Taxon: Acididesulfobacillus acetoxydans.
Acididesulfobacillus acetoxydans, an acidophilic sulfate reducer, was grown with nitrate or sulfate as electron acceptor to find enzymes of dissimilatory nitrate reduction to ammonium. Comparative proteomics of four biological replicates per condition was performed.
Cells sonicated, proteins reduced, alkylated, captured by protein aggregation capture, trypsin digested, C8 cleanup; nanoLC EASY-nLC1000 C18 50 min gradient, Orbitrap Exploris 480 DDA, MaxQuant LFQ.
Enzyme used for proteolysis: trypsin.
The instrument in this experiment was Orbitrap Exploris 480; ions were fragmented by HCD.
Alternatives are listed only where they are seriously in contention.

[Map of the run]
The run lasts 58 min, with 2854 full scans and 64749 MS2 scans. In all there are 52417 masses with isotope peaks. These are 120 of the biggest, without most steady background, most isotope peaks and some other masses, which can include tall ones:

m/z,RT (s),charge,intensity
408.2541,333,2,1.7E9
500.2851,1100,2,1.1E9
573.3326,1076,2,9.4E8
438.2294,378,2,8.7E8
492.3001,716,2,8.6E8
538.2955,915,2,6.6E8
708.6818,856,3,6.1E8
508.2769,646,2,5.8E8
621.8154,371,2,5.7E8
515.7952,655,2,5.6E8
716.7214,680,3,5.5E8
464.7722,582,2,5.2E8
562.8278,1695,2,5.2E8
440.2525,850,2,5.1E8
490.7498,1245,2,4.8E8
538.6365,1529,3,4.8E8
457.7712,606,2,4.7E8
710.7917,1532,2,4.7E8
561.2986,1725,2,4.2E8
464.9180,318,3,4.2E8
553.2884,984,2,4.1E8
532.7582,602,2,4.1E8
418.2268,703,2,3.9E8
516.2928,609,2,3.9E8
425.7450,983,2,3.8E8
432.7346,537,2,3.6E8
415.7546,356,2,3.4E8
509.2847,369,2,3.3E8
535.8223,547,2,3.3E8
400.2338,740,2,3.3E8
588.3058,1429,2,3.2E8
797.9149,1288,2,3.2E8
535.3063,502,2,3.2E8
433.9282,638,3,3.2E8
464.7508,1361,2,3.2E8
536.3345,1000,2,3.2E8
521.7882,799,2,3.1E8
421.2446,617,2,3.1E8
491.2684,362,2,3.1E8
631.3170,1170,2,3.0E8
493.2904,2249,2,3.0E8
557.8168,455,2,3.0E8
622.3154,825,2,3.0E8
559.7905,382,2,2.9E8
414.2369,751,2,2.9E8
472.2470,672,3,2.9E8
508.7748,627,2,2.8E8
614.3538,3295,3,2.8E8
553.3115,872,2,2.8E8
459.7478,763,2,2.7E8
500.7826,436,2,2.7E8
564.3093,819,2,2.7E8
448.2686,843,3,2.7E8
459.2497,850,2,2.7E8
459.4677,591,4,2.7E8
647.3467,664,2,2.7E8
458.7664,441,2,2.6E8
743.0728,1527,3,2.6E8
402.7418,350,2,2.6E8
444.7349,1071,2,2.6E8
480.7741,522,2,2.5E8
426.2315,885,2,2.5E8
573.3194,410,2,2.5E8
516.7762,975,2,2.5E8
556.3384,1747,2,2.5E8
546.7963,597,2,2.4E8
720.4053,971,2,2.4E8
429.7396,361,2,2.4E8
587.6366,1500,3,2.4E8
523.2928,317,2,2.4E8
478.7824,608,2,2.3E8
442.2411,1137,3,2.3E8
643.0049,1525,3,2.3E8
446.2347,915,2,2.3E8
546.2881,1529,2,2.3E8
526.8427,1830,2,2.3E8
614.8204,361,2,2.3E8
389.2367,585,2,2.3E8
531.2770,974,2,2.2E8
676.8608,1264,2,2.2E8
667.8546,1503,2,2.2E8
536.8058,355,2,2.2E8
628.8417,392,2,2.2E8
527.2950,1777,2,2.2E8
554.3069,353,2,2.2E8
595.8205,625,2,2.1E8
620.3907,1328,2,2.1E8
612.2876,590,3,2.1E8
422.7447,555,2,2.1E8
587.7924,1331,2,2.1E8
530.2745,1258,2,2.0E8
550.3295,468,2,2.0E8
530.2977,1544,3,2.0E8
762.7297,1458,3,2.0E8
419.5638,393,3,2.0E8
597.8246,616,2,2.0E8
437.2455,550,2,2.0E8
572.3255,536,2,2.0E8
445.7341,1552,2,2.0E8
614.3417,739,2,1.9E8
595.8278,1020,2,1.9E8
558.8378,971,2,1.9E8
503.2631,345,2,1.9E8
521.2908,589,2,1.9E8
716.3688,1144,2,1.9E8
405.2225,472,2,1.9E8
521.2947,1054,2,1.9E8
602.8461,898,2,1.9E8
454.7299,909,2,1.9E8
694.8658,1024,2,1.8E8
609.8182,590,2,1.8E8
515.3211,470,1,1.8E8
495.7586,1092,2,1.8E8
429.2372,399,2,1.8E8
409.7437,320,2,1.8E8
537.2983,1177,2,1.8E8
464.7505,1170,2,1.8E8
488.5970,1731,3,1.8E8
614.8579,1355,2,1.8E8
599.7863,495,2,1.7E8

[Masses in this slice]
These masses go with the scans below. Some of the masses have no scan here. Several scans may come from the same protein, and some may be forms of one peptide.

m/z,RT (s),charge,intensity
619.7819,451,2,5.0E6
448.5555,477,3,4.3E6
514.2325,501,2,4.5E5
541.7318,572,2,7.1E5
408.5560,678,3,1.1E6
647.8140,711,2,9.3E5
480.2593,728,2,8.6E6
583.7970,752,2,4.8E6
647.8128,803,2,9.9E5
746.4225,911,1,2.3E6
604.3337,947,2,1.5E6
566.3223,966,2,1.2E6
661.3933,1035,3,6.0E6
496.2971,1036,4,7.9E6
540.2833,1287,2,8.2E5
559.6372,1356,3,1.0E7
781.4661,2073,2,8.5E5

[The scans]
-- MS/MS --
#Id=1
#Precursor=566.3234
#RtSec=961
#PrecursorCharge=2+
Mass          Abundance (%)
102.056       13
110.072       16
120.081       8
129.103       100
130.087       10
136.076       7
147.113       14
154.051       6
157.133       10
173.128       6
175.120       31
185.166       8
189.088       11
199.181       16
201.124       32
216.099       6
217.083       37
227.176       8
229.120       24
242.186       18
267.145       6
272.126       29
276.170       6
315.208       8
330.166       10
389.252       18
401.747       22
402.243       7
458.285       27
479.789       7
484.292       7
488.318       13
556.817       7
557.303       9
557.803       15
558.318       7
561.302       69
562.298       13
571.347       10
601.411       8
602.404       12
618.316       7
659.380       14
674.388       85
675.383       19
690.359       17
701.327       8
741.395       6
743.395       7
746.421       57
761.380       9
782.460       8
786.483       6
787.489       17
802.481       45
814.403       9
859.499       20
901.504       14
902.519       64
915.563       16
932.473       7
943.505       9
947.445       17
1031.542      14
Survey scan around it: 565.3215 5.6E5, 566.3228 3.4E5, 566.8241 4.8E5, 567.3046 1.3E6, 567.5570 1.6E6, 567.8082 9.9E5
Candidate: SEIKIGDTLR, 99%
Peak identities: [(674.39, "y6"), (561.30, "y5"), (802.48, "y7"), (217.08, "b2"), (175.12, "y1"), (458.29, "y8++"), (401.75, "y7++"), (389.25, "y3"), (915.56, "y8"), (557.80, "parent-NH3++"), (102.06, "immonium E"), (189.09, "a2"), (571.35, "b5"), (330.17, "b3"), (743.40, "b7")]

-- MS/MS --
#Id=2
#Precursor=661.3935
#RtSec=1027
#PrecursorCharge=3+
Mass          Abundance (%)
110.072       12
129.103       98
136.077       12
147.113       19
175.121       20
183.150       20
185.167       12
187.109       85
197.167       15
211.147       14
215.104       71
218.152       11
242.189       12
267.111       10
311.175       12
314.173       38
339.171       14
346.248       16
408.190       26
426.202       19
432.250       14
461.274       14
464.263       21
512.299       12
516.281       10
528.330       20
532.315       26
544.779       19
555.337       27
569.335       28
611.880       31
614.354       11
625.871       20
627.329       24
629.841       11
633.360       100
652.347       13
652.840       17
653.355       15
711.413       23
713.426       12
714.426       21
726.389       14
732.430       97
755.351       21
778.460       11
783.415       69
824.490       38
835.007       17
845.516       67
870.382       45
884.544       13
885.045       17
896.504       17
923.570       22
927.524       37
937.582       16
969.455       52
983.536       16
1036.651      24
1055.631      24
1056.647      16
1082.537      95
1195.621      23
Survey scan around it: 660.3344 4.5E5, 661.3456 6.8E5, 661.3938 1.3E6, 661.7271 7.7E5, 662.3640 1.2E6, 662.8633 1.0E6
Candidate: DVVLKKEDPLLVTADKAK, 99%
Peak identities: [(633.36, "y6"), (129.10, "y1-H2O"), (732.43, "y7"), (187.11, "a2"), (215.10, "b2"), (845.52, "y8"), (314.17, "b3"), (927.52, "b8"), (569.34, "b10++"), (532.32, "y5"), (464.26, "b8++"), (714.43, "y7-H2O"), (183.15, "int(PL-CO)"), (625.87, "b11++"), (528.33, "y10++"), (147.11, "y1"), (835.01, "y15++"), (885.05, "y16++ iso1"), (346.25, "y3"), (211.15, "int(PL)"), (461.27, "y4"), (884.54, "y16++"), (218.15, "y2"), (778.46, "y14++")]
Another precursor seems to contribute: KIIVDTYGGMAR (2+), giving y1 175.12, b2 242.19, y7 755.35, y8 870.38, y9 969.46, y10 1082.54, y11 1195.62

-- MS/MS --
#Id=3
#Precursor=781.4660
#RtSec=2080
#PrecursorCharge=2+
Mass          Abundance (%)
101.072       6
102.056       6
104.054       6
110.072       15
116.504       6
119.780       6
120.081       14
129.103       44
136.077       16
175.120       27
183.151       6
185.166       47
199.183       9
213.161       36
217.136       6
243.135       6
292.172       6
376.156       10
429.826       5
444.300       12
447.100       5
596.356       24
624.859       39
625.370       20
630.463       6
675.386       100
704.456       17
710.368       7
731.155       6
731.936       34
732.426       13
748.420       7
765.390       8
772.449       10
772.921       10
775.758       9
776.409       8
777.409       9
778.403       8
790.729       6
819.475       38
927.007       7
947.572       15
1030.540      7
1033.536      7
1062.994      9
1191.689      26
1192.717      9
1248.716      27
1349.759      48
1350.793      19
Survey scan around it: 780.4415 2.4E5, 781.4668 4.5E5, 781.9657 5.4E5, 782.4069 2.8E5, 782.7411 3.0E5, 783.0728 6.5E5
Candidate: VITGPFKDFIGVIR, 99%
Peak identities: [(675.39, "y12++"), (1349.76, "y12"), (185.17, "a2"), (624.86, "y11++"), (819.48, "y7"), (213.16, "b2"), (731.94, "y13++"), (1248.72, "y11"), (175.12, "y1"), (1191.69, "y10"), (596.36, "y10++"), (704.46, "y6"), (947.57, "y8"), (120.08, "immonium F"), (444.30, "y4"), (772.45, "parent-H2O++")]

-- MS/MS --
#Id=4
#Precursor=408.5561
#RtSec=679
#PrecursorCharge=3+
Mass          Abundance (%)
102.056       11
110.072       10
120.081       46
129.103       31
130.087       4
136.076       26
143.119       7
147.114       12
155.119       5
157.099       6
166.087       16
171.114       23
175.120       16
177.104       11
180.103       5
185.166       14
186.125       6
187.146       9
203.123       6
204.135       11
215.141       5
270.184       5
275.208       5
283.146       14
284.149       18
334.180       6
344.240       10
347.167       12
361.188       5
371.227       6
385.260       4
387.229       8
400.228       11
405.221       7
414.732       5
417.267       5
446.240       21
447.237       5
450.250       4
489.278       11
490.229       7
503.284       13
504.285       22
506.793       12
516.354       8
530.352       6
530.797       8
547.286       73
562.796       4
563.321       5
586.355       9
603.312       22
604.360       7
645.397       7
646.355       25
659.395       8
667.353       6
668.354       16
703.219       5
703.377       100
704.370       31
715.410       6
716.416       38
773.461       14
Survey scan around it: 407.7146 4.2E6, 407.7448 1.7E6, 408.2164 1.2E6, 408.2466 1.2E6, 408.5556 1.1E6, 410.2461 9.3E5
Candidate: VM[Oxidation]GFGAEIQKK, 99%
Peak identities: [(120.08, "immonium F"), (129.10, "y1-H2O"), (773.46, "y7"), (147.11, "y1"), (102.06, "immonium E"), (489.28, "y9++"), (387.23, "y7++"), (530.80, "y10-CH4SO++"), (516.35, "y4"), (645.40, "y5"), (275.21, "y2"), (385.26, "y3-H2O"), (562.80, "y10++"), (130.09, "y1-NH3")]

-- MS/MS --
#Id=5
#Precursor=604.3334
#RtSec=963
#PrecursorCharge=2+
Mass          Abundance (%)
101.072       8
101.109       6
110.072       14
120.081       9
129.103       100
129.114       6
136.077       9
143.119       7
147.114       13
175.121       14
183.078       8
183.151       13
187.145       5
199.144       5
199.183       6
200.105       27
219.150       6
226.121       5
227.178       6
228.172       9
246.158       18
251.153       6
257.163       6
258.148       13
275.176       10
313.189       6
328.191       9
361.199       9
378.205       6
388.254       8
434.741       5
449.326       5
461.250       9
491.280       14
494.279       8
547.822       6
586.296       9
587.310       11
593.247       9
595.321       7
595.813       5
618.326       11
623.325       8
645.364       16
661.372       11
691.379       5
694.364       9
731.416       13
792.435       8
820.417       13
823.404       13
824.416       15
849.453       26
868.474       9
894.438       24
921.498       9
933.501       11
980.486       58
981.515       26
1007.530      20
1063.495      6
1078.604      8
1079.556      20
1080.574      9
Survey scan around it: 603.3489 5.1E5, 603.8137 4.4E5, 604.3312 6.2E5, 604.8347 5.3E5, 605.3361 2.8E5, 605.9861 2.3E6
Candidate: KVMGFGAEIQK, 99%
Peak identities: [(129.10, "y1-H2O"), (980.49, "y9"), (849.45, "y8"), (1079.56, "y10"), (645.36, "y6"), (147.11, "y1"), (820.42, "b8"), (258.15, "y2-NH3"), (933.50, "b9"), (275.18, "y2"), (228.17, "b2"), (120.08, "immonium F"), (101.07, "immonium Q"), (792.44, "y7"), (388.25, "y3"), (595.32, "parent-H2O++"), (257.16, "y2-H2O"), (101.11, "a1"), (691.38, "b7"), (595.81, "parent-NH3++")]
Another precursor seems to contribute: AQLAEAEGVYR (2+), giving y1 175.12, b2 200.11, b3 313.19, y4 494.28, y5 623.33, y6 694.36, y7 823.40, y8 894.44, y9 1007.53

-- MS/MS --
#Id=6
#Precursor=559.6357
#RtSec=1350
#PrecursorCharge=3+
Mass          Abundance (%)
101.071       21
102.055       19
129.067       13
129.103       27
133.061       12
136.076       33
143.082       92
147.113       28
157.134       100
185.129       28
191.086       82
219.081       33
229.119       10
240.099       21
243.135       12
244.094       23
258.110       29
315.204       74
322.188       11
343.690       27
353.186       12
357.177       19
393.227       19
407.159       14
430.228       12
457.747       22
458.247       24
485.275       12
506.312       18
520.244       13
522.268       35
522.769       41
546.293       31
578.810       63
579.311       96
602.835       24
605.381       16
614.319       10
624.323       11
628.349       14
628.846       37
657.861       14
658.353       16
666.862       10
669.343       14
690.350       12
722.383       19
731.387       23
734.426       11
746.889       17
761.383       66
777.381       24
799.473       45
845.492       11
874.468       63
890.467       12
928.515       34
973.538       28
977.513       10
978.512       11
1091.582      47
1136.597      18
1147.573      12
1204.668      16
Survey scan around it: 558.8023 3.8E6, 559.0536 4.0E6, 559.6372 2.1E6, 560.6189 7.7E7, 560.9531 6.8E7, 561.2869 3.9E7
Candidate: AILDQYVIGQDDAKK, 99%
Peak identities: [(157.13, "a2"), (761.38, "y7"), (874.47, "y8"), (136.08, "immonium Y"), (185.13, "b2"), (973.54, "b9"), (147.11, "y1"), (129.10, "y1-H2O"), (101.07, "immonium Q"), (357.18, "int(LDQ)"), (1136.60, "y10"), (746.89, "y13++"), (407.16, "int(DQY)"), (520.24, "int(LDQY)"), (690.35, "y12++"), (624.32, "y11-NH3++")]
Another precursor seems to contribute: AIHALVEDQVLEVEPGRNSR (4+), giving b3 322.19, b4 393.23, b5 506.31, b6 605.38, b7 734.43, b9 977.51

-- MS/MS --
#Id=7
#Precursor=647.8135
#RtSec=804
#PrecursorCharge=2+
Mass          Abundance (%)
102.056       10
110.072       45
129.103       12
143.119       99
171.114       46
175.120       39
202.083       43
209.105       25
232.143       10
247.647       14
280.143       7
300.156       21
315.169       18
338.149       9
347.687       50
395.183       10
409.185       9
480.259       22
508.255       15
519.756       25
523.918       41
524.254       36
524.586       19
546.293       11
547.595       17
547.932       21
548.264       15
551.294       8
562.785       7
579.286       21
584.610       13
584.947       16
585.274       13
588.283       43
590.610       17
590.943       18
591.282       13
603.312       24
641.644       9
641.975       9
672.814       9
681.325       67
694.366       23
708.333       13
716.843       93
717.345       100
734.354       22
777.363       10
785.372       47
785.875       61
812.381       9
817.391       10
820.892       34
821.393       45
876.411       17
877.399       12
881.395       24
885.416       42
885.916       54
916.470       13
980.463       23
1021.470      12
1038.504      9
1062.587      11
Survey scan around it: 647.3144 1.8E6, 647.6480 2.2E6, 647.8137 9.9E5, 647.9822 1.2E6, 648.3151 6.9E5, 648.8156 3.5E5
Candidate: SNIVM[Oxidation]MGPTGSGK, 90%
Peak identities: [(202.08, "b2"), (881.40, "y9"), (603.31, "y7"), (980.46, "y10"), (734.35, "y8"), (315.17, "b3"), (129.10, "y1-H2O"), (546.29, "y6"), (817.39, "y9-CH4SO")]
Another precursor seems to contribute: GIEAHAWHGATDAEYRR (3+), giving b2 171.11, y1 175.12, b3 300.16, b5 508.26, y5 694.37, y9 1038.50

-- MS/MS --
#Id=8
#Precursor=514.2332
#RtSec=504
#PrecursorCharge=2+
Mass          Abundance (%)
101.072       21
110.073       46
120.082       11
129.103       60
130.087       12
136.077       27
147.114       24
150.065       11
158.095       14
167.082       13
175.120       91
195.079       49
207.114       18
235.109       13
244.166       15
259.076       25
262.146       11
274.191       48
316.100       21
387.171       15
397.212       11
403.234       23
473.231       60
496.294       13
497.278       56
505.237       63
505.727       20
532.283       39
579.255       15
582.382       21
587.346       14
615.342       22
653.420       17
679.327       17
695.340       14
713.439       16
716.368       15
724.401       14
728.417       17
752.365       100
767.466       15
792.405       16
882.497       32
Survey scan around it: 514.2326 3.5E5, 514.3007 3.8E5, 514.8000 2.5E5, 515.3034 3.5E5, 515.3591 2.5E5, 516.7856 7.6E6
Candidate: QM[Oxidation]GYEEVR, 99%
Peak identities: [(752.37, "y6"), (175.12, "y1"), (505.24, "parent-H2O++"), (274.19, "y2"), (532.28, "y4"), (136.08, "immonium Y"), (259.08, "b2-NH3"), (403.23, "y3"), (316.10, "b3-NH3"), (101.07, "a1"), (505.73, "parent-NH3++"), (695.34, "y5"), (158.10, "y1-NH3")]

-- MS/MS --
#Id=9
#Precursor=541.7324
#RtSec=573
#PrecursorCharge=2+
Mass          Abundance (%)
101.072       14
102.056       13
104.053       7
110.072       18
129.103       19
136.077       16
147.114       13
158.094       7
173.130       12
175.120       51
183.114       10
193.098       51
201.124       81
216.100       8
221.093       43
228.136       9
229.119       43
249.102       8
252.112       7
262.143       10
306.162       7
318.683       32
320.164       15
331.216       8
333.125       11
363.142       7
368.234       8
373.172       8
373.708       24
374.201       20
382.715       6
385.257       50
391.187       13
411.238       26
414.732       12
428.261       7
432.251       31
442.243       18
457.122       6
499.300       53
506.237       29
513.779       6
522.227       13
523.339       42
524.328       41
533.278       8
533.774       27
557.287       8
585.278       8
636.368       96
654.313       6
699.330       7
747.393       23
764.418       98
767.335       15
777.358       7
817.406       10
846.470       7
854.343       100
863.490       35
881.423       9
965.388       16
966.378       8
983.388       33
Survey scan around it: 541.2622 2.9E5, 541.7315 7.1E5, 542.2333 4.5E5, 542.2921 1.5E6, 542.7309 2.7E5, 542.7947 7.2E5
Candidate: VESMNMEDK, 99%
Peak identities: [(854.34, "y7"), (201.12, "a2"), (229.12, "b2"), (983.39, "y8"), (129.10, "y1-H2O"), (965.39, "y8-H2O"), (102.06, "immonium E"), (522.23, "y4"), (147.11, "y1"), (391.19, "y3"), (333.13, "int(SMN)"), (262.14, "y2"), (373.17, "y3-H2O"), (104.05, "immonium M")]
Another precursor seems to contribute: GYVQHNPLR (2+), giving y1 175.12, b2 221.09, b3 320.16, y3 385.26, y4 499.30, b5 585.28, b6 699.33, y6 764.42, y7 863.49

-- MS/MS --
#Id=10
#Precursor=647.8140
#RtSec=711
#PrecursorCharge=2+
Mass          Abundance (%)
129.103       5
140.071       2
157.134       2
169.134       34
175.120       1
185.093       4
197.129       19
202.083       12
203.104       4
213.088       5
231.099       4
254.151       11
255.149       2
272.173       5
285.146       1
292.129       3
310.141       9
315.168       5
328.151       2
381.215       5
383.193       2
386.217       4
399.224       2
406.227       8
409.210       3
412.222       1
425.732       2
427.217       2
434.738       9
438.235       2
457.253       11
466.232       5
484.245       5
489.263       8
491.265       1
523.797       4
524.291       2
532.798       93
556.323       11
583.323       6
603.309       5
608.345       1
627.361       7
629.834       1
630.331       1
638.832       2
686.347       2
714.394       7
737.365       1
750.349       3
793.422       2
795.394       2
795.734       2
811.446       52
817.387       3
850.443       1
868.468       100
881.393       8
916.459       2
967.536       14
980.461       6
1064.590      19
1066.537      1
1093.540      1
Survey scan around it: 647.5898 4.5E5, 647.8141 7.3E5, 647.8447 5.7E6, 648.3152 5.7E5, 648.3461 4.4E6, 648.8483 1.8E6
Same precursor as scan 7, but 2 min earlier. A modification may sit on another residue here, which would move the fragments between the two sites. Recurring here: scan 7's b2, b3, y7, y9 and y10.
Candidate: SNIVMM[Oxidation]GPTGSGK, 85%
Peak identities: [(202.08, "b2"), (881.39, "y9"), (980.46, "y10"), (315.17, "b3"), (129.10, "y1-H2O"), (603.31, "y7"), (750.35, "y8"), (817.39, "y9-CH4SO"), (916.46, "y10-CH4SO"), (686.35, "y8-CH4SO"), (1093.54, "y11")]
Another precursor seems to contribute: ETPVGPSAVANPR (2+), giving y1 175.12, b2 231.10, y2 272.17, b3 328.15, y3 386.22, y4 457.25, b5 484.25, y5 556.32, y6 627.36, y7 714.39, y8 811.45, y9 868.47, y10 967.54, y11 1064.59

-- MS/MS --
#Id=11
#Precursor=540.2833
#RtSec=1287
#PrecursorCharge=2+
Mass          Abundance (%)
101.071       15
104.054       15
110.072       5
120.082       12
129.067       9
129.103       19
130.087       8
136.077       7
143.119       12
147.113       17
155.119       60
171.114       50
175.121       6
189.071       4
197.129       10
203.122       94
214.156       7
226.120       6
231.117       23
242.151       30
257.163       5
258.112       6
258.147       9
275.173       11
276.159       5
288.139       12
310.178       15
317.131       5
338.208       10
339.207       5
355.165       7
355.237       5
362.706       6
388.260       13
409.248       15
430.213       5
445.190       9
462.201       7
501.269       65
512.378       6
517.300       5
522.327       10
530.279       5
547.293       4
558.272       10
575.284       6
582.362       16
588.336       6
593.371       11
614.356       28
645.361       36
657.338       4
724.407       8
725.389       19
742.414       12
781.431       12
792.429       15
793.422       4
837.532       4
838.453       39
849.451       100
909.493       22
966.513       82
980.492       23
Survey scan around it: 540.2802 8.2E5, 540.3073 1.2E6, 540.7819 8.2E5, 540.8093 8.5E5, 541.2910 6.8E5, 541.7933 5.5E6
Compared with scan 5, this peptide measures about 128.10 Da lighter. Shared peaks include that scan's y1, y2, y3, y6, y7, y8 and y9.
Candidate: VMGFGAEIQK, 99%
Peak identities: [(849.45, "y8"), (203.12, "a2"), (645.36, "y6"), (231.12, "b2"), (980.49, "y9"), (129.10, "y1-H2O"), (147.11, "y1"), (792.43, "y7"), (104.05, "immonium M"), (101.07, "immonium Q"), (388.26, "y3"), (120.08, "immonium F"), (288.14, "b3"), (275.17, "y2"), (258.15, "y2-NH3"), (130.09, "y1-NH3"), (588.34, "y5"), (258.11, "int(GAE)"), (517.30, "y4"), (257.16, "y2-H2O")]
Another precursor seems to contribute: IGAGGMAIVYK (2+), giving b2 171.11, b3 242.15, y2 310.18, y3 409.25, b7 558.27, y5 593.37, y6 724.41, y7 781.43, y8 838.45, y9 909.49, y10 966.51

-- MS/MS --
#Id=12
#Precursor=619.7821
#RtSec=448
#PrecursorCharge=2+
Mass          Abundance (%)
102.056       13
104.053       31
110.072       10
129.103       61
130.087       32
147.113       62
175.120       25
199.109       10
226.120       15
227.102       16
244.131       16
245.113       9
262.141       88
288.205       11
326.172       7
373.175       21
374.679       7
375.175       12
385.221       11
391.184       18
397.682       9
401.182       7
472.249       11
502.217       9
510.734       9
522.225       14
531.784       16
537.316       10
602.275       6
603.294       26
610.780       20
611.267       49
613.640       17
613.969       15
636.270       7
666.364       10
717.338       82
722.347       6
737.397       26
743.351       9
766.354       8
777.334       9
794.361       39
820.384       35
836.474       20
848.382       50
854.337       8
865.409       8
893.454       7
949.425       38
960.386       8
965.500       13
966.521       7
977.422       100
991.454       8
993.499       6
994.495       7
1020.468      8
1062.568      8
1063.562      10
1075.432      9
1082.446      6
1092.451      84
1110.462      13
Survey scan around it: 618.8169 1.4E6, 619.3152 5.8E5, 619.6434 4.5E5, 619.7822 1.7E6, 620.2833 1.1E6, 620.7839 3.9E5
Compared with scan 9, this peptide measures about 156.10 Da heavier. Recurring here: scan 9's y1, y2, y3, y4 and y7. Moved by the same mass: that scan's b2 to 385.22 (b3 here).
Candidate: RVESMNMEDK, 99%
Peak identities: [(977.42, "b8"), (262.14, "y2"), (1092.45, "b9"), (717.34, "b6"), (147.11, "y1"), (129.10, "y1-H2O"), (848.38, "b7"), (611.27, "parent-NH3++"), (949.43, "a8"), (820.38, "a7"), (130.09, "y1-NH3"), (104.05, "immonium M"), (603.29, "b5"), (373.18, "y3-H2O"), (610.78, "parent-H2O++"), (391.18, "y3"), (244.13, "y2-H2O"), (522.23, "y4"), (102.06, "immonium E"), (385.22, "b3"), (472.25, "b4"), (245.11, "y2-NH3"), (1075.43, "b9-NH3"), (854.34, "y7"), (636.27, "y5"), (1082.45, "y9")]
Another precursor seems to contribute: QADREGHPEVAEAYKR (3+), giving y1 175.12, y4 537.32, y5 666.36, y6 737.40, b7 794.36, y9 1062.57

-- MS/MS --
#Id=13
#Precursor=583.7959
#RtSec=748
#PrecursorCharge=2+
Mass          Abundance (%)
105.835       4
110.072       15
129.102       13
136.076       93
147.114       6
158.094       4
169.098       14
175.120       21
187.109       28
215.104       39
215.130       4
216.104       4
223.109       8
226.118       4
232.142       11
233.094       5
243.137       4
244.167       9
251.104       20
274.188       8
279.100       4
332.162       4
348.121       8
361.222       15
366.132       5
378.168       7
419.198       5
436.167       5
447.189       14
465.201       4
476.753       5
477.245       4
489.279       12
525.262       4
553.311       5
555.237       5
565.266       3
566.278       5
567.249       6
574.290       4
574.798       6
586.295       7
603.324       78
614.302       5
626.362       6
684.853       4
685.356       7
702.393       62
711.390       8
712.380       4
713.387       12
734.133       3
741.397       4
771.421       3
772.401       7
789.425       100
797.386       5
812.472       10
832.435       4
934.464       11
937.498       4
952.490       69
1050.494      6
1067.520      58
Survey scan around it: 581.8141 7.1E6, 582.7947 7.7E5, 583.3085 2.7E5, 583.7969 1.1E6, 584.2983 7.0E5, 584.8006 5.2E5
Candidate: VDYSVNQSVR, 99%
Peak identities: [(789.43, "y7"), (136.08, "immonium Y"), (603.32, "y5"), (952.49, "y8"), (702.39, "y6"), (1067.52, "y9"), (215.10, "b2"), (187.11, "a2"), (175.12, "y1"), (251.10, "int(YS)"), (361.22, "y3"), (447.19, "b4-H2O"), (489.28, "y4"), (348.12, "int(DYS-H2O)"), (274.19, "y2"), (223.11, "int(YS-CO)"), (586.30, "y5-NH3"), (772.40, "y7-NH3"), (378.17, "b3"), (1050.49, "y9-NH3"), (366.13, "int(DYS)"), (233.09, "int(YS-H2O)"), (476.75, "y8++"), (465.20, "b4"), (525.26, "y9-H2O++"), (279.10, "int(DY)"), (158.09, "y1-NH3"), (771.42, "y7-H2O")]

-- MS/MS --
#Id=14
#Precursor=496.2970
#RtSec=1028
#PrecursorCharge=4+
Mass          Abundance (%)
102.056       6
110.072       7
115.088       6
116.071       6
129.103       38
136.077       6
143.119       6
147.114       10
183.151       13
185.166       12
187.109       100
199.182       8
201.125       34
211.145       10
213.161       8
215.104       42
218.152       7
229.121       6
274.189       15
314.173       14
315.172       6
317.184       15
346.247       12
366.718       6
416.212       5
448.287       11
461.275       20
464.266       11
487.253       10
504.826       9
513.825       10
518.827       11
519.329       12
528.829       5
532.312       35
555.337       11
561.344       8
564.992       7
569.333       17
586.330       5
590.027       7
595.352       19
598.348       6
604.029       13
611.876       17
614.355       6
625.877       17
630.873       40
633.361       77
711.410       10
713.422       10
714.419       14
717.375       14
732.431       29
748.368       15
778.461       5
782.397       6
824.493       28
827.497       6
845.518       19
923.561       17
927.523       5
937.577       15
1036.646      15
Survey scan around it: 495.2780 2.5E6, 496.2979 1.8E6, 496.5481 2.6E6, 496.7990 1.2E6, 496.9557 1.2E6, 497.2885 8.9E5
Same neutral mass as scan 2, at another charge and at about the same time. The peaks in common include scan 2's y2, y3, y4, y5, y6, y7, y8 and y14++.
Candidate: DVVLKKEDPLLVTADKAK, 99%
Peak identities: [(187.11, "a2"), (633.36, "y6"), (215.10, "b2"), (129.10, "y1-H2O"), (532.31, "y5"), (201.13, "y2-NH3"), (732.43, "y7"), (461.28, "y4"), (845.52, "y8"), (569.33, "b10++"), (625.88, "b11++"), (317.18, "y6++"), (314.17, "b3"), (714.42, "y13++"), (183.15, "int(PL-CO)"), (185.17, "int(VL-CO)"), (519.33, "y10-H2O++"), (346.25, "y3"), (464.27, "b8++"), (211.15, "int(PL)"), (147.11, "y1"), (213.16, "int(VL)"), (590.03, "y16+++"), (218.15, "y2"), (827.50, "y8-H2O"), (366.72, "y7++"), (102.06, "immonium E"), (778.46, "y14++"), (927.52, "b8")]

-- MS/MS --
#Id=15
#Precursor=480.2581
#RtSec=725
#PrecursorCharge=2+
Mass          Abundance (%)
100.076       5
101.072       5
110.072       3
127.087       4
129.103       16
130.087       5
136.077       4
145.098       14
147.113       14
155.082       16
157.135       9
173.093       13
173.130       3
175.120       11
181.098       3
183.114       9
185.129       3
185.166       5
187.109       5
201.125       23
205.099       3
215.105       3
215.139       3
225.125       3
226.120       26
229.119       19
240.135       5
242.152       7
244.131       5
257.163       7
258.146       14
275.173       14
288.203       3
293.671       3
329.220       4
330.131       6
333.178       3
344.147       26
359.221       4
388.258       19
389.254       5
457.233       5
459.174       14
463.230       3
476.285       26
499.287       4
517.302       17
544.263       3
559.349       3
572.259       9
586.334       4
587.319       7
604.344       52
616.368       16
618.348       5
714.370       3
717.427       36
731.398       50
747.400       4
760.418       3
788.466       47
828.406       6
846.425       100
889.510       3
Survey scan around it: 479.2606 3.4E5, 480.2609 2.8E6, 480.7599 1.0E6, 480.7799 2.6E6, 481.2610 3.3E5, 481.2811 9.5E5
Candidate: IDDVELQK, 99%
Peak identities: [(846.43, "y7"), (731.40, "y6"), (344.15, "b3"), (201.13, "a2"), (229.12, "b2"), (388.26, "y3"), (517.30, "y4"), (616.37, "y5"), (129.10, "y1-H2O"), (147.11, "y1"), (275.17, "y2"), (459.17, "int(DDVE)"), (258.15, "y2-NH3"), (572.26, "b5"), (242.15, "int(LQ)"), (257.16, "y2-H2O"), (330.13, "int(DDV)"), (828.41, "y7-H2O"), (130.09, "y1-NH3"), (457.23, "int(DVEL)"), (187.11, "int(DV-CO)"), (101.07, "immonium Q"), (499.29, "y4-H2O"), (215.11, "int(DV)"), (544.26, "a5"), (714.37, "y6-NH3")]
Another precursor seems to contribute: ATALQSTLR (2+), giving b2 173.09, y1 175.12, b3 244.13, y2 288.20, y3 389.25, y4 476.29, y5 604.34, y6 717.43, y7 788.47, y8 889.51

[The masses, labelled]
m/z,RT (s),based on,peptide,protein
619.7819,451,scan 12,RVESMNMEDK,nusG
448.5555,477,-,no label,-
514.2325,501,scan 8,QM[Oxidation]GYEEVR,nusG
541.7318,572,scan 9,VESMNMEDK,nusG
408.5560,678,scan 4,VM[Oxidation]GFGAEIQKK,clpX
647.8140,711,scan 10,SNIVMM[Oxidation]GPTGSGK,clpX
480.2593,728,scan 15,IDDVELQK,clpX
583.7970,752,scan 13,VDYSVNQSVR,nusG
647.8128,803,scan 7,SNIVM[Oxidation]MGPTGSGK,clpX
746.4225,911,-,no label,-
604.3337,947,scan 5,KVMGFGAEIQK,clpX
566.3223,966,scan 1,SEIKIGDTLR,clpX
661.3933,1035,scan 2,DVVLKKEDPLLVTADKAK,clpX
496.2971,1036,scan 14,DVVLKKEDPLLVTADKAK,clpX
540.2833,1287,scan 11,VMGFGAEIQK,clpX
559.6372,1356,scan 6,AILDQYVIGQDDAKK,clpX
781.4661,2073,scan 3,VITGPFKDFIGVIR,nusG

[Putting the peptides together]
- Scans 1, 2, 4, 5, 6, 7, 10, 11, 14 and 15: 8 peptides of ATP-dependent Clp protease ATP-binding subunit ClpX (clpX, A0A8S0WKL2). These scans cover residues 69-83, 102-122, 262-283 and 396-413 of its 421 residues.
- Scans 3, 8, 9, 12 and 13: 5 peptides of Transcription termination/antitermination protein NusG (nusG, A0A8S0W1Y4). These scans cover residues 25-34, 109-116 and 119-142 of its 175 residues.